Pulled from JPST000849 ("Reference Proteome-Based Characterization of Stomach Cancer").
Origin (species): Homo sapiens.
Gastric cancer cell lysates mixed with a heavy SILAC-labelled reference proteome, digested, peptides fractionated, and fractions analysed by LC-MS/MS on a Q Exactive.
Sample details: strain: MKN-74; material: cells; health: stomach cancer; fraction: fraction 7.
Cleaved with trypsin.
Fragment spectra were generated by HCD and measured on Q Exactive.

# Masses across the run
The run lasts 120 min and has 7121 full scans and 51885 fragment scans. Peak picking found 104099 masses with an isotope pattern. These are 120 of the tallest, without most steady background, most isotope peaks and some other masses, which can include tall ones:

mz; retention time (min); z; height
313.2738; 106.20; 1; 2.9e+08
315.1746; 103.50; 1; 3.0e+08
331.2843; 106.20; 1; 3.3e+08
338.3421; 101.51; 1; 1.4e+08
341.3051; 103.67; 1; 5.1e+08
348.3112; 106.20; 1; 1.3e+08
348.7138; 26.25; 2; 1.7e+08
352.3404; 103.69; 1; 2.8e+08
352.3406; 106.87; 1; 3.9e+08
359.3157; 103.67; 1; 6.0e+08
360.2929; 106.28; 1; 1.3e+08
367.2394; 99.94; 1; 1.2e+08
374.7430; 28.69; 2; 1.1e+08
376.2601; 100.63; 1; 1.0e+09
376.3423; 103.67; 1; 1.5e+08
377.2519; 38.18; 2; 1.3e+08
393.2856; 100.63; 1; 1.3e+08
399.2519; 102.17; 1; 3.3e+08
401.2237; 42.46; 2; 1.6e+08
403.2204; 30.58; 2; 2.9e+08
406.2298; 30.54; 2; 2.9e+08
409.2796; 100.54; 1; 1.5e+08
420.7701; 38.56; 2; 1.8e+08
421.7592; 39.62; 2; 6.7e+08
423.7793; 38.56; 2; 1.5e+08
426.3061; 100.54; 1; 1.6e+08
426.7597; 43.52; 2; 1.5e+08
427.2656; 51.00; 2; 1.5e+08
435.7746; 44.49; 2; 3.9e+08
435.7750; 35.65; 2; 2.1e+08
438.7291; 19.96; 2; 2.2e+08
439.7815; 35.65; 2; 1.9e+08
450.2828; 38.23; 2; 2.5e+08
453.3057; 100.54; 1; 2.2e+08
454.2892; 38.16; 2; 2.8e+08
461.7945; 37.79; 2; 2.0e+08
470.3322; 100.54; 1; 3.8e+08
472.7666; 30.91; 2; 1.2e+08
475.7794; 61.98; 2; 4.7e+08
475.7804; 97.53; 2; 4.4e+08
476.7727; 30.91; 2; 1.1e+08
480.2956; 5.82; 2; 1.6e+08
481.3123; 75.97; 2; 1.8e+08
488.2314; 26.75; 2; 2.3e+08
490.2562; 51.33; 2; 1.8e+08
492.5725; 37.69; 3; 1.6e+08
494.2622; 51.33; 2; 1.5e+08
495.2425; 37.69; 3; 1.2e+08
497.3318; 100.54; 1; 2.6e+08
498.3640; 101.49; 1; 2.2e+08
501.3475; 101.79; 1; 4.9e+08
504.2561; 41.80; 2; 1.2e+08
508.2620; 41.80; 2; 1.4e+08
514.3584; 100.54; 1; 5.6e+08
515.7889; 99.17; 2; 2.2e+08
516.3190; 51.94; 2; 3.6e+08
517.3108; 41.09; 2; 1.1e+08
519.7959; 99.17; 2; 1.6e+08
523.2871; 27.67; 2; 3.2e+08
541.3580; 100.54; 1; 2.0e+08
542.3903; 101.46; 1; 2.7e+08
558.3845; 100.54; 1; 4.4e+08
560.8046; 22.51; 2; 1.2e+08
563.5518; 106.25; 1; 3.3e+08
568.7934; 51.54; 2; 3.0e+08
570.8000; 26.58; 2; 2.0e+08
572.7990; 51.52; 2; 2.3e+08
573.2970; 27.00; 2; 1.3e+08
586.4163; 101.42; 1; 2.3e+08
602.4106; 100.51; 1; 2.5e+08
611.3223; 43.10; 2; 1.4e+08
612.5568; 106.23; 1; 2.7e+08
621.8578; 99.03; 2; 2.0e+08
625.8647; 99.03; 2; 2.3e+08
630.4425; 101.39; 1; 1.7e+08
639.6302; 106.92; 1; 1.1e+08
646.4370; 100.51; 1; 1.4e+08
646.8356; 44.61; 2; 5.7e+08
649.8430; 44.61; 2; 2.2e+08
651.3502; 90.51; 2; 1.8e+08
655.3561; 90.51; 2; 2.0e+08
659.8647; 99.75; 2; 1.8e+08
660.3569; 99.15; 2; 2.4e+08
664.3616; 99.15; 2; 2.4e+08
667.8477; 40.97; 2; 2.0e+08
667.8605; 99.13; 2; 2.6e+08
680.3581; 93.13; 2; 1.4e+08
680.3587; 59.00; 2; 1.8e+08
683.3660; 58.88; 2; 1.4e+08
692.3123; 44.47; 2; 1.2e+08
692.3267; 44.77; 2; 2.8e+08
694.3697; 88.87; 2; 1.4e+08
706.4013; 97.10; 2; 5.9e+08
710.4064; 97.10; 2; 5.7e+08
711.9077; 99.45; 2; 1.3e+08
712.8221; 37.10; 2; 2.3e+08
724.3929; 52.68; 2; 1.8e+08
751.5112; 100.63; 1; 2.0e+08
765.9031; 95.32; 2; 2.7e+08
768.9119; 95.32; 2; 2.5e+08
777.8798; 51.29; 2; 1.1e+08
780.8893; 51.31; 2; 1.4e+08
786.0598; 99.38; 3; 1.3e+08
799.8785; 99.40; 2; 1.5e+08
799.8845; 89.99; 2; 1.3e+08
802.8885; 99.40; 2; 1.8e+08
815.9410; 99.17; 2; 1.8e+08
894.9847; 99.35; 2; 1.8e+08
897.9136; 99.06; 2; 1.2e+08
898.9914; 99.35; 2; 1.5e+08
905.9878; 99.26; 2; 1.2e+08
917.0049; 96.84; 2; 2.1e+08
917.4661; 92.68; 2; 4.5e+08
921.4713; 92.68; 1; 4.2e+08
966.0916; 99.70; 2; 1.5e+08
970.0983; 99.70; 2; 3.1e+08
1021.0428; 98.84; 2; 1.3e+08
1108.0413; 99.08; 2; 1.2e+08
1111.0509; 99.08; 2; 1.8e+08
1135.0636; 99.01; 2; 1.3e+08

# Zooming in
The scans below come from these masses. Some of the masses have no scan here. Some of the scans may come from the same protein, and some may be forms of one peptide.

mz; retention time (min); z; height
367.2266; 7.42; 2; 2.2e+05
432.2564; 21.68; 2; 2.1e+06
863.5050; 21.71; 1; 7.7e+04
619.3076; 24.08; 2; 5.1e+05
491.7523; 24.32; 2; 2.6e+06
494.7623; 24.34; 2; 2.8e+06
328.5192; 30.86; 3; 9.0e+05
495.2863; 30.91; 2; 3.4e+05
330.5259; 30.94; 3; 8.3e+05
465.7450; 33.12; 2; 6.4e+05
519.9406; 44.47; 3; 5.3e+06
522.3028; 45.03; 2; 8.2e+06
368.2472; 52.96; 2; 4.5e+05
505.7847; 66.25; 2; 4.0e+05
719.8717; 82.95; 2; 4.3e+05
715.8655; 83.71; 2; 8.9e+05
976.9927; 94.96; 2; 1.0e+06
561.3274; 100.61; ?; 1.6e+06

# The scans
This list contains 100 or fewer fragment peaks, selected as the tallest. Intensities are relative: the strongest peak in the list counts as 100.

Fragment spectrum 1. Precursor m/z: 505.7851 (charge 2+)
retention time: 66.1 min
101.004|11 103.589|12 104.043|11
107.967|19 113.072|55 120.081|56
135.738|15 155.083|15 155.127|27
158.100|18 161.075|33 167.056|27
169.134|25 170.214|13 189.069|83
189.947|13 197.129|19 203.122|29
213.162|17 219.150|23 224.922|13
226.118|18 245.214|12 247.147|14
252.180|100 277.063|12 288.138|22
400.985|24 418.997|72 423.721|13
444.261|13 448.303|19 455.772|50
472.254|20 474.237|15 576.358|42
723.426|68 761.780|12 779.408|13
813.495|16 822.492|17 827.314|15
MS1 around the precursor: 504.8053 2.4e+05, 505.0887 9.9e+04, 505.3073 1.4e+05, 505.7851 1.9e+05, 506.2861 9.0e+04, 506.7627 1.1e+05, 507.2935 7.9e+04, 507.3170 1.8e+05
Interpretation: GMVFGAPVPK[Label:13C(6)15N(2)]
Match confidence: very strong
Source protein: Structural maintenance of chromosomes flexible hinge domain-containing protein 1 (SMCHD1, A6NHR9)
Peaks accounted for: 155.127 y1, 252.180 y2, 448.303 y4, 576.358 y6, 723.426 y7, 822.492 y8, 189.069 b2, 288.138 b3, 161.075 a2, 169.134 internal PV-CO, 197.129 internal PV, 219.150 internal VF-CO, 226.118 internal GAP, 247.147 internal VF, 120.081 Imm-F

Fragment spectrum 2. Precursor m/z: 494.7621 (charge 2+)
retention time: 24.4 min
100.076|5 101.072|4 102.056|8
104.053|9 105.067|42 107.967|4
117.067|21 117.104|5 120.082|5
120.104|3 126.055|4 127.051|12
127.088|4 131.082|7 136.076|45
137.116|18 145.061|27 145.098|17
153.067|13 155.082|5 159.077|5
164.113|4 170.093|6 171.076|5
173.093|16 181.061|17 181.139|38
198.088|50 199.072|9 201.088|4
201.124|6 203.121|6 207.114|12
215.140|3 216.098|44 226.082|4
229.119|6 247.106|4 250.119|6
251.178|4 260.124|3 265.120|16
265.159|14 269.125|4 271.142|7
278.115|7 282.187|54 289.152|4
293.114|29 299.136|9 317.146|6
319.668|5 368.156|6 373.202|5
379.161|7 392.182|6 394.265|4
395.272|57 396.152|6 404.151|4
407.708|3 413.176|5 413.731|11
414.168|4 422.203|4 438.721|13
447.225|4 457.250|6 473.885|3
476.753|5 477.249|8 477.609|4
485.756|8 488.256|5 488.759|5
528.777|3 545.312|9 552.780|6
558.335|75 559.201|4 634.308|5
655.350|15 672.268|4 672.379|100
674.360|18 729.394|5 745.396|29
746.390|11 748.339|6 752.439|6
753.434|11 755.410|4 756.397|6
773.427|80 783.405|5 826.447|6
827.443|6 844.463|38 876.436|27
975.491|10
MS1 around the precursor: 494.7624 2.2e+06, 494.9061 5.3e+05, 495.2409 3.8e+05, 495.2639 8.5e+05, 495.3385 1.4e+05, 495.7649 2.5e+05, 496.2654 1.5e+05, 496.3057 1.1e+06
Interpretation: GSATNYITR[Label:13C(6)]
Match confidence: very strong
Source protein: Pescadillo homolog (PES1, O00541)
Peaks accounted for: 181.139 y1, 282.187 y2, 395.272 y3, 558.335 y4, 672.379 y5, 773.427 y6, 844.463 y7, 145.061 b2, 216.098 b3, 317.146 b4, 164.113 y1-NH3, 265.159 y2-NH3, 655.350 y5-NH3, 755.410 y6-H2O, 756.397 y6-NH3, 826.447 y7-H2O, 827.443 y7-NH3, 413.731 y7-H2O++, 457.250 y8-H2O++, 127.051 b2-H2O, 198.088 b3-H2O, 299.136 b4-H2O, 413.176 b5-H2O, 117.067 a2, 289.152 a4, 485.756 precursor-H2O++, 131.082 internal SA-CO, 145.098 internal AT-CO, 155.082 internal AT-H2O, 159.077 internal SA, 173.093 internal AT, 215.140 internal IT, 250.119 internal NY-CO, 260.124 internal SAT, 278.115 internal NY, 379.161 internal TNY, 136.076 Imm-Y

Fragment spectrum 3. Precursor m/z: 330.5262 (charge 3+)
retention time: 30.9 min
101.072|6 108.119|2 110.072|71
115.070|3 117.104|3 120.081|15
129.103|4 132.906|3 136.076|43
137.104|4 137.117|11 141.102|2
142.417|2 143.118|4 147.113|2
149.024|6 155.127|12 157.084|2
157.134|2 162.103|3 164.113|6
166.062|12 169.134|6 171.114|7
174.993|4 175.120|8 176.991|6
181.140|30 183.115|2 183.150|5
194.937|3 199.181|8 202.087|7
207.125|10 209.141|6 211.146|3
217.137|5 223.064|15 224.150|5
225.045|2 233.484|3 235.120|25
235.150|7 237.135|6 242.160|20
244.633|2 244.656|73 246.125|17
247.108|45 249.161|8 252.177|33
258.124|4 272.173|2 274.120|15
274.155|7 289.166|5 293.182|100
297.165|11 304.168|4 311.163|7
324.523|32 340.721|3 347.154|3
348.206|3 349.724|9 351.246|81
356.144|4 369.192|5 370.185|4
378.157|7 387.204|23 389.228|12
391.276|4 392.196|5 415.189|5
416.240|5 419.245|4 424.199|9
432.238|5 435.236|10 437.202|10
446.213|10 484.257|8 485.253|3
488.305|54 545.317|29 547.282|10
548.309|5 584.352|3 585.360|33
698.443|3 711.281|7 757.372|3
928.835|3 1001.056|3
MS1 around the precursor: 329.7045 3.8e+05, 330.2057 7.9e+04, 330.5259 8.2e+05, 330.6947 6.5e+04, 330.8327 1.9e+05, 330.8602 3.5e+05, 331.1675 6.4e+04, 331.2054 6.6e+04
Interpretation: QYLPHVAR[Label:13C(6)]
Match confidence: very strong
Source protein: Surfeit locus protein 4 (SURF4, O15260)
Peaks accounted for: 181.140 y1, 252.177 y2, 351.246 y3, 488.305 y4, 244.656 y4++, 585.360 y5, 293.182 y5++, 698.443 y6, 349.724 y6++, 233.484 y6+++, 164.113 y1-NH3, 235.150 y2-NH3, 274.120 b2-H2O, 387.204 b3-H2O, 484.257 b4-H2O, 311.163 b5-H2O++, 101.072 a1, 324.523 precursor-H2O+++, 143.118 internal VA-CO, 171.114 internal VA, 183.150 internal LP-CO, 207.125 internal PH-CO, 209.141 internal HV-CO, 211.146 internal LP, 235.120 internal PH, 237.135 internal HV, 348.206 internal LPH, 110.072 Imm-H, 136.076 Imm-Y

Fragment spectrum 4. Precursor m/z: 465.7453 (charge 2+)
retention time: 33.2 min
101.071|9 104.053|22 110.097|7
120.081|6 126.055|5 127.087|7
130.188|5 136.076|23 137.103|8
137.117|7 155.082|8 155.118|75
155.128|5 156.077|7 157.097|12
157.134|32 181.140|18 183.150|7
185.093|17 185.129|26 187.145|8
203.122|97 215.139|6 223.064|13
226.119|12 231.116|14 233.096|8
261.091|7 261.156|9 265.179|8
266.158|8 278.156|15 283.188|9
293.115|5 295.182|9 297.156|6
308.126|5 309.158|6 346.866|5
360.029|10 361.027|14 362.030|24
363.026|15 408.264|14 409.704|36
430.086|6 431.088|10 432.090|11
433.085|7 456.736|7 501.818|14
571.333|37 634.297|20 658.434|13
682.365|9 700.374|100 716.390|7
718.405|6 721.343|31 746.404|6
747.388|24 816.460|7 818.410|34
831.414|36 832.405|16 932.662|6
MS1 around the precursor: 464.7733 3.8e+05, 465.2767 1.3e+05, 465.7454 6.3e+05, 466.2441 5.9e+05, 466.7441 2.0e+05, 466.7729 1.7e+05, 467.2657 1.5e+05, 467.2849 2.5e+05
Interpretation: VMEYINR[Label:13C(6)]
Match confidence: very strong
Source protein: Clathrin heavy chain 1 (CLTC, Q00610)
Peaks accounted for: 181.140 y1, 295.182 y2, 408.264 y3, 571.333 y4, 700.374 y5, 831.414 y6, 231.116 b2, 278.156 y2-NH3, 682.365 y5-H2O, 203.122 a2, 456.736 precursor-H2O++, 104.053 Imm-M, 136.076 Imm-Y

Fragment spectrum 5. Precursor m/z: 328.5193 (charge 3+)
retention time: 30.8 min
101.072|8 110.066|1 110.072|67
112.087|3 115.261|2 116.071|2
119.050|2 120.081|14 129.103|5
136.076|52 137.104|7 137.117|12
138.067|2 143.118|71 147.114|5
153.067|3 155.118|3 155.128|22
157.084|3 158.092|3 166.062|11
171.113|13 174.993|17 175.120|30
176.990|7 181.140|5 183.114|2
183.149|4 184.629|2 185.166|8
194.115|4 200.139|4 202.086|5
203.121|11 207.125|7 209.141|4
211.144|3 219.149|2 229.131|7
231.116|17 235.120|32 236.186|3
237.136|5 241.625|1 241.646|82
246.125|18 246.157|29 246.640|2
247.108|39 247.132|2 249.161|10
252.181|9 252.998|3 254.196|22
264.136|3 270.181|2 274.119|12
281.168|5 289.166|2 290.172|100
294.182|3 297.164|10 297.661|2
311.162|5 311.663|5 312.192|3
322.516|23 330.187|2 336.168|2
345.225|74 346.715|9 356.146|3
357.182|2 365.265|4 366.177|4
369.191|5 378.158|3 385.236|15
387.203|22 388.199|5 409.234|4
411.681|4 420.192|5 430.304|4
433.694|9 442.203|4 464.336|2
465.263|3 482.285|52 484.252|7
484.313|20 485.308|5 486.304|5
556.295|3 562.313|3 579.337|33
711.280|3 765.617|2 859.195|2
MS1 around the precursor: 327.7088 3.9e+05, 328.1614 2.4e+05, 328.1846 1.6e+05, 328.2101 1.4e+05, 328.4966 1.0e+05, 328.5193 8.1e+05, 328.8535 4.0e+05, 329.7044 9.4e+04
Compared with scan 3, the neutral mass is about 6.02 Da lighter. Shifted by that mass, divided by the ion's charge: scan 3's y1 to 175.120, y2 to 246.157, y3 to 345.225, y4 to 482.285, y4++ to 241.646.
Interpretation: QYLPHVAR
Match confidence: very strong
Source protein: Surfeit locus protein 4 (SURF4, O15260)
Peaks accounted for: 175.120 y1, 246.157 y2, 345.225 y3, 482.285 y4, 241.646 y4++, 579.337 y5, 290.172 y5++, 346.715 y6++, 158.092 y1-NH3, 229.131 y2-NH3, 465.263 y4-NH3, 562.313 y5-NH3, 274.119 b2-H2O, 387.203 b3-H2O, 484.252 b4-H2O, 311.162 b5-H2O++, 101.072 a1, 264.136 a2, 322.516 precursor-H2O+++, 143.118 internal VA-CO, 171.113 internal VA, 183.149 internal LP-CO, 207.125 internal PH-CO, 209.141 internal HV-CO, 211.144 internal LP, 235.120 internal PH, 237.136 internal HV, 110.072 Imm-H, 112.087 Imm-R-NH3, 136.076 Imm-Y

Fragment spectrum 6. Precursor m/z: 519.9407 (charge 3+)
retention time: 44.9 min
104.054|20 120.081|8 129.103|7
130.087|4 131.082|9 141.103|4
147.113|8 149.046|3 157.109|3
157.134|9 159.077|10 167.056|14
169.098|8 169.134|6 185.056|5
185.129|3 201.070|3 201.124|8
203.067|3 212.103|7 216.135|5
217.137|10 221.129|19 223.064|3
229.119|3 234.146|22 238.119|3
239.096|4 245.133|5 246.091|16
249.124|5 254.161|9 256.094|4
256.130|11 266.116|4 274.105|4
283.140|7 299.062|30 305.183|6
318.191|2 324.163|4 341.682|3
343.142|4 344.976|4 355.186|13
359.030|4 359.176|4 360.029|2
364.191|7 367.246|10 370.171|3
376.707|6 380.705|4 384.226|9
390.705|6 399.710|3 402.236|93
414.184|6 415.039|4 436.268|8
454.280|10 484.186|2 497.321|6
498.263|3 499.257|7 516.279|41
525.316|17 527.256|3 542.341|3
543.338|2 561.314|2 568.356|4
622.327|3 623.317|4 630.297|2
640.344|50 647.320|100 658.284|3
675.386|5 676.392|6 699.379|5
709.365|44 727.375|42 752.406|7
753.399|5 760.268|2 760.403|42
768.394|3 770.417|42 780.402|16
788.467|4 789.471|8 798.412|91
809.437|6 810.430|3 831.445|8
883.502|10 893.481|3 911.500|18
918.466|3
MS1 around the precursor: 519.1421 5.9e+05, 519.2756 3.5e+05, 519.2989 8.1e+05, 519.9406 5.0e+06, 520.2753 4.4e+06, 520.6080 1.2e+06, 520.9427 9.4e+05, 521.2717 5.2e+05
Interpretation: RPISADSAIMNPASK
Match confidence: very strong
Source protein: Clathrin heavy chain 1 (CLTC, Q00610)
Peaks accounted for: 147.113 y1, 234.146 y2, 305.183 y3, 402.236 y4, 516.279 y5, 647.320 y6, 324.163 y6++, 760.403 y7, 380.705 y7++, 831.445 y8, 918.466 y9, 254.161 b2, 367.246 b3, 454.280 b4, 525.316 b5, 640.344 b6, 727.375 b7, 364.191 b7++, 798.412 b8, 399.710 b8++, 911.500 b9, 129.103 y1-H2O, 130.087 y1-NH3, 216.135 y2-H2O, 384.226 y4-H2O, 498.263 y5-H2O, 499.257 y5-NH3, 630.297 y6-NH3, 436.268 b4-H2O, 622.327 b6-H2O, 623.317 b6-NH3, 709.365 b7-H2O, 355.186 b7-H2O++, 780.402 b8-H2O, 390.705 b8-H2O++, 893.481 b9-H2O, 497.321 a5, 699.379 a7, 770.417 a8, 883.502 a9, 131.082 internal SA-CO, 141.103 internal PA-CO, 157.134 internal AI-CO, 159.077 internal SA, 169.098 internal PA, 185.056 internal DS-H2O, 185.129 internal AI, 201.124 internal IS, 203.067 internal DS, 212.103 internal NP, 217.137 internal IM-CO, 238.119 internal PAS-H2O, 245.133 internal IM, 246.091 internal MN, 256.094 internal SAD-H2O, 256.130 internal PAS, 274.105 internal SAD, 283.140 internal NPA, 343.142 internal MNP, 359.176 internal IMN, 370.171 internal NPAS, 414.184 internal MNPA, 104.054 Imm-M

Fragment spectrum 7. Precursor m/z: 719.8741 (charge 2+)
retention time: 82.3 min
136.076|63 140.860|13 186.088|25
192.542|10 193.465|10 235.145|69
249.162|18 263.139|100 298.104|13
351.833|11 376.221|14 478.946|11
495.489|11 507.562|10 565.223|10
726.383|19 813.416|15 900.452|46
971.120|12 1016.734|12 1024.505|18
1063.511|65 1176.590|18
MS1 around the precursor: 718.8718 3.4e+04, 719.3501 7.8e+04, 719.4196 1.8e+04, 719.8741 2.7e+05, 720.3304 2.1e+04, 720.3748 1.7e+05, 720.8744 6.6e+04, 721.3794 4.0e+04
Interpretation: VYIYSSGSVEAQK[Label:13C(6)15N(2)]
Match confidence: moderate
Source protein: Enolase-phosphatase E1 (ENOPH1, Q9UHY7), if the peptide is right
Peaks accounted for: 726.383 y7, 813.416 y8, 900.452 y9, 1063.511 y10, 1176.590 y11, 263.139 b2, 376.221 b3, 235.145 a2, 136.076 Imm-Y

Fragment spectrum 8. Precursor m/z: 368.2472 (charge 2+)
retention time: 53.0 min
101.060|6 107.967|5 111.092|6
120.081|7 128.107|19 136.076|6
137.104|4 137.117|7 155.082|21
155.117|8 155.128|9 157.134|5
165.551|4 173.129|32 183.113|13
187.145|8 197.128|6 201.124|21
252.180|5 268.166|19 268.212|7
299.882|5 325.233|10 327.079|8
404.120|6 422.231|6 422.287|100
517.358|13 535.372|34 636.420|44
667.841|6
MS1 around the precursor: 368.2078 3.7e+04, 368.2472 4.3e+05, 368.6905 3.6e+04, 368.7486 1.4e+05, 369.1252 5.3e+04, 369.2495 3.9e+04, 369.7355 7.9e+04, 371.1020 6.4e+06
Interpretation: VTLPGLK[Label:13C(6)15N(2)]
Match confidence: very strong
Source protein: Structural maintenance of chromosomes flexible hinge domain-containing protein 1 (SMCHD1, A6NHR9)
Peaks accounted for: 155.128 y1, 268.212 y2, 325.233 y3, 422.287 y4, 535.372 y5, 636.420 y6, 201.124 b2, 137.117 y1-H2O, 183.113 b2-H2O, 173.129 a2, 155.082 internal PG, 268.166 internal LPG

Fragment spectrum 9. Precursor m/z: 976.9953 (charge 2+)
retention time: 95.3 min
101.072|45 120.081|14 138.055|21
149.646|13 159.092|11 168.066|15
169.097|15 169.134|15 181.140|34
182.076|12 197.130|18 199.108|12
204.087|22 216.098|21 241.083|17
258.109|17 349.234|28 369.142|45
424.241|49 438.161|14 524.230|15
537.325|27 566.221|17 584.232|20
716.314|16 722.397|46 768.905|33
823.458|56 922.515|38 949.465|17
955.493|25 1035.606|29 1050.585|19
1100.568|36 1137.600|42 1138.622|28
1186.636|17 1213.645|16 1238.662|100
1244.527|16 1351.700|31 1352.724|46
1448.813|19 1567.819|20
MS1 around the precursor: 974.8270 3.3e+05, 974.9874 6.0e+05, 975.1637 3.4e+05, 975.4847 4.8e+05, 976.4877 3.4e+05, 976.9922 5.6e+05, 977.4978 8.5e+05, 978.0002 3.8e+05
Interpretation: EEQSQITSQVTGQIGWR[Label:13C(6)]
Match confidence: very strong
Source protein: AP-2 complex subunit mu (AP2M1, Q96CW1)
Peaks accounted for: 181.140 y1, 424.241 y3, 537.325 y4, 722.397 y6, 823.458 y7, 922.515 y8, 1050.585 y9, 1137.600 y10, 1238.662 y11, 241.083 b2-H2O, 369.142 b3-H2O, 584.232 b5-H2O, 216.098 internal QS, 258.109 internal EQ, 101.072 Imm-Q, 159.092 Imm-W

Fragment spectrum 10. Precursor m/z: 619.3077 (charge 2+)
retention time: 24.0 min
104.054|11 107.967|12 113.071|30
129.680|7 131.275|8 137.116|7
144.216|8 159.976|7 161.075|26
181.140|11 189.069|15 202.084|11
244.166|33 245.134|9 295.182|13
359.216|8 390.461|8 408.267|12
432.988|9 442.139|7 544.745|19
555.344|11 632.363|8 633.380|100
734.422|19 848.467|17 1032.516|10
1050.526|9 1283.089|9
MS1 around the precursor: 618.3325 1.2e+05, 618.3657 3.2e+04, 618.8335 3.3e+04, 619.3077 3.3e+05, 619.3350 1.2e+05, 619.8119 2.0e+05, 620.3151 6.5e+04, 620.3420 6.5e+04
Interpretation: GMSNNTPQLNR[Label:13C(6)]
Match confidence: very strong
Source protein: CCR4-NOT transcription complex subunit 2 (CNOT2, Q9NZN8)
Peaks accounted for: 181.140 y1, 295.182 y2, 408.267 y3, 633.380 y5, 734.422 y6, 848.467 y7, 189.069 b2, 1032.516 y9-NH3, 161.075 a2, 202.084 internal SN, 104.054 Imm-M

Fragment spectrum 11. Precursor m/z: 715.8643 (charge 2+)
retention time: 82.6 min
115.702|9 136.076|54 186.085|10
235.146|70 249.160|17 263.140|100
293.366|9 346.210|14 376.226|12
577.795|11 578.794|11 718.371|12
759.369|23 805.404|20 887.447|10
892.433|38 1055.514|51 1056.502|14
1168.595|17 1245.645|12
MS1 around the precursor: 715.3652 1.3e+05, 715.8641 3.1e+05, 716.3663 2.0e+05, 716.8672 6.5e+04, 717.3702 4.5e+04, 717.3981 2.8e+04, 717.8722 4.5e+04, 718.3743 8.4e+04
Interpretation: VYIYSSGSVEAQK
Match confidence: very strong
Source protein: Enolase-phosphatase E1 (ENOPH1, Q9UHY7)
Peaks accounted for: 346.210 y3, 718.371 y7, 805.404 y8, 892.433 y9, 1055.514 y10, 1168.595 y11, 263.140 b2, 376.226 b3, 235.146 a2, 136.076 Imm-Y

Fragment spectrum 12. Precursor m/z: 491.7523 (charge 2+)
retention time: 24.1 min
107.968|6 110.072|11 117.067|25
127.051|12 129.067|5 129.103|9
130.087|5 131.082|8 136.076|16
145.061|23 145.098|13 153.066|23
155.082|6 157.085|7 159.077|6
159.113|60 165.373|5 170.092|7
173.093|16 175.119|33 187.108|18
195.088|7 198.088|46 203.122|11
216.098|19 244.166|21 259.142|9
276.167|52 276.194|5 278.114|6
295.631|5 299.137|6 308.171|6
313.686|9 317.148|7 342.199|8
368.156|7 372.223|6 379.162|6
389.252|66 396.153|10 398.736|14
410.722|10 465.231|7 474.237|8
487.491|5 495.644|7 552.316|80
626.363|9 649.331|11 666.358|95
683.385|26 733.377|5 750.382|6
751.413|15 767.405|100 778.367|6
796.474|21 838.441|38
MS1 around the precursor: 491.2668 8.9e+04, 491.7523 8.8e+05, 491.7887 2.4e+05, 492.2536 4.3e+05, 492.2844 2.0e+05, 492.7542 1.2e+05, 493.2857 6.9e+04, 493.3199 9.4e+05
Against scan 2, this peptide measures about 6.02 Da lighter. Shared peaks include scan 2's b2, b3 and b4. Moved by the same mass: that scan's y1 to 175.119, y2 to 276.167, y3 to 389.252, y4 to 552.316, y5 to 666.358.
Interpretation: GSATNYITR
Match confidence: very strong
Source protein: Pescadillo homolog (PES1, O00541)
Peaks accounted for: 175.119 y1, 276.167 y2, 389.252 y3, 552.316 y4, 666.358 y5, 767.405 y6, 838.441 y7, 145.061 b2, 216.098 b3, 317.148 b4, 259.142 y2-NH3, 372.223 y3-NH3, 649.331 y5-NH3, 750.382 y6-NH3, 410.722 y7-H2O++, 127.051 b2-H2O, 198.088 b3-H2O, 299.137 b4-H2O, 117.067 a2, 131.082 internal SA-CO, 145.098 internal AT-CO, 155.082 internal AT-H2O, 159.077 internal SA, 173.093 internal AT, 278.114 internal NY, 379.162 internal TNY, 136.076 Imm-Y

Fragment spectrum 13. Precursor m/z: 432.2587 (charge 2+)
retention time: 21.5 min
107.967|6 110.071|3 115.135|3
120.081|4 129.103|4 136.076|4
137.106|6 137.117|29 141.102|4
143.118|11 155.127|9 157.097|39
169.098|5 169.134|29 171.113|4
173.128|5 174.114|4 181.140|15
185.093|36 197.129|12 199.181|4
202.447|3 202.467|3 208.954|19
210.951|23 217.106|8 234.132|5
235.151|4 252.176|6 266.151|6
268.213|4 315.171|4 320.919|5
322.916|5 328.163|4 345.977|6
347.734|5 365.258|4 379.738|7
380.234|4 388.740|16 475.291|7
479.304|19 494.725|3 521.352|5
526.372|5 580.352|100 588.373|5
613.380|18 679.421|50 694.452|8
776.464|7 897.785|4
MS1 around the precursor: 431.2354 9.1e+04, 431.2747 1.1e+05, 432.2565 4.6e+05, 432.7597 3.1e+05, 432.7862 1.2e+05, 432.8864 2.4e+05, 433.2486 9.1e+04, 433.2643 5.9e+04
Interpretation: SPVTNIAR[Label:13C(6)]
Match confidence: very strong
Source protein: AP-2 complex subunit mu (AP2M1, Q96CW1)
Peaks accounted for: 181.140 y1, 252.176 y2, 365.258 y3, 479.304 y4, 580.352 y5, 679.421 y6, 388.740 y7++, 185.093 b2, 235.151 y2-NH3, 379.738 y7-H2O++, 266.151 b3-H2O, 157.097 a2, 169.134 internal PV-CO, 197.129 internal PV

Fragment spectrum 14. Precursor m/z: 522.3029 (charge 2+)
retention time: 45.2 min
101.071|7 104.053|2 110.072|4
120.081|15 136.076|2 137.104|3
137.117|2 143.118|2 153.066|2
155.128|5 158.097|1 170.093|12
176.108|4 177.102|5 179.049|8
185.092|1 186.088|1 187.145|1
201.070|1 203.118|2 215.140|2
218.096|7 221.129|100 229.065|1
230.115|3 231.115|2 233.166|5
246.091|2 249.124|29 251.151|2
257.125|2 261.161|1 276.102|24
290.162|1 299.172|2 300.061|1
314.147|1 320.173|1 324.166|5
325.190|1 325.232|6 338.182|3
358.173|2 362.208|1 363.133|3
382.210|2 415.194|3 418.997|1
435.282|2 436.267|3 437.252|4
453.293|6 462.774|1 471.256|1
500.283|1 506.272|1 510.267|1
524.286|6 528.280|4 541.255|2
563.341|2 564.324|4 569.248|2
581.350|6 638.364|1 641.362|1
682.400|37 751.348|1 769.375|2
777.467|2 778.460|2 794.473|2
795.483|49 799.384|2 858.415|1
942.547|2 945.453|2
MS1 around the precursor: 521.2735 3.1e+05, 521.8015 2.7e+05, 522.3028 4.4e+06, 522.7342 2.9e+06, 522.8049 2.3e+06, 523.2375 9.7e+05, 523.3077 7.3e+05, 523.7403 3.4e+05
Interpretation: TFITQQGIK[Label:13C(6)15N(2)]
Match confidence: very strong
Source protein: AP-2 complex subunit mu (AP2M1, Q96CW1)
Peaks accounted for: 155.128 y1, 325.232 y3, 453.293 y4, 581.350 y5, 682.400 y6, 795.483 y7, 942.547 y8, 249.124 b2, 362.208 b3, 137.117 y1-H2O, 435.282 y4-H2O, 436.267 y4-NH3, 564.324 y5-NH3, 777.467 y7-H2O, 778.460 y7-NH3, 462.774 y8-H2O++, 231.115 b2-H2O, 221.129 a2, 186.088 internal QG, 187.145 internal IT-CO, 215.140 internal IT, 230.115 internal TQ, 233.166 internal FI-CO, 257.125 internal QQ, 261.161 internal FI, 299.172 internal QGI, 314.147 internal QQG, 358.173 internal TQQ, 415.194 internal TQQG, 471.256 internal ITQQ, 101.071 Imm-Q, 120.081 Imm-F

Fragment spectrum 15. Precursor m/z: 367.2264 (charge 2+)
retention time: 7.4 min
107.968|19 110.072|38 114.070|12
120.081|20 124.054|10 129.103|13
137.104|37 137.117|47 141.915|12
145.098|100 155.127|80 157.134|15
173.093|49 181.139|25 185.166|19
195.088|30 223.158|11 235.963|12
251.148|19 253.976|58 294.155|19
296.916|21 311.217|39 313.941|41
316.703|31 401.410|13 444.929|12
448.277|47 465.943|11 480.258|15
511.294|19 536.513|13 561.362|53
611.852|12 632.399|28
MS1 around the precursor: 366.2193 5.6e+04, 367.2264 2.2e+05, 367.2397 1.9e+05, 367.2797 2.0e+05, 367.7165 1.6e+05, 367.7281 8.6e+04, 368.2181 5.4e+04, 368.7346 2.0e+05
Interpretation: TALHGVK[Label:13C(6)15N(2)]
Match confidence: very strong
Source protein: Apoptotic chromatin condensation inducer in the nucleus (ACIN1, Q9UKV3)
Peaks accounted for: 155.127 y1, 311.217 y3, 448.277 y4, 561.362 y5, 632.399 y6, 316.703 y6++, 173.093 b2, 480.258 b5, 137.117 y1-H2O, 145.098 a2, 195.088 internal HG, 294.155 internal HGV, 110.072 Imm-H

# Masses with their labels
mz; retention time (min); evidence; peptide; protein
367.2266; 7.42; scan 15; TALHGVK[Label:13C(6)15N(2)]; ACIN1
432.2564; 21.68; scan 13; SPVTNIAR[Label:13C(6)]; AP2M1
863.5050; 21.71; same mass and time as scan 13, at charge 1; SPVTNIAR[Label:13C(6)]; AP2M1
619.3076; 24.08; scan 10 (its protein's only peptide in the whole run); GMSNNTPQLNR[Label:13C(6)]; CNOT2 (rests on one peptide)
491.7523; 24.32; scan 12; GSATNYITR; PES1
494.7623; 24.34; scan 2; GSATNYITR[Label:13C(6)]; PES1
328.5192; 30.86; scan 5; QYLPHVAR; SURF4
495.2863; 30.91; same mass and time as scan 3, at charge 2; QYLPHVAR[Label:13C(6)]; SURF4
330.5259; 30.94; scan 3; QYLPHVAR[Label:13C(6)]; SURF4
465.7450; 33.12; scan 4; VMEYINR[Label:13C(6)]; CLTC
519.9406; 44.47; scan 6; RPISADSAIMNPASK; CLTC
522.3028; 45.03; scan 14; TFITQQGIK[Label:13C(6)15N(2)]; AP2M1
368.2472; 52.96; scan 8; VTLPGLK[Label:13C(6)15N(2)]; SMCHD1
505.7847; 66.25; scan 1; GMVFGAPVPK[Label:13C(6)15N(2)]; SMCHD1
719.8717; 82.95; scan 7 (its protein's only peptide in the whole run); VYIYSSGSVEAQK[Label:13C(6)15N(2)] (uncertain); ENOPH1, if the peptide is right (rests on one peptide)
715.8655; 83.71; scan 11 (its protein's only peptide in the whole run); VYIYSSGSVEAQK; ENOPH1 (rests on one peptide)
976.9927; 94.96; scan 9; EEQSQITSQVTGQIGWR[Label:13C(6)]; AP2M1
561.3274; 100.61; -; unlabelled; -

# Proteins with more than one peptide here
- Scans 1 and 8: 2 peptides of Structural maintenance of chromosomes flexible hinge domain-containing protein 1 (SMCHD1, A6NHR9). These scans cover residues 906-912 and 1888-1897 of its 2005 residues.
- Scans 4 and 6: 2 peptides of Clathrin heavy chain 1 (CLTC, Q00610). These scans cover residues 64-78 and 1040-1046 of its 1675 residues.
- Scans 9, 13 and 14: 3 peptides of AP-2 complex subunit mu (AP2M1, Q96CW1). These scans cover residues 45-52, 131-139 and 146-162 of its 435 residues.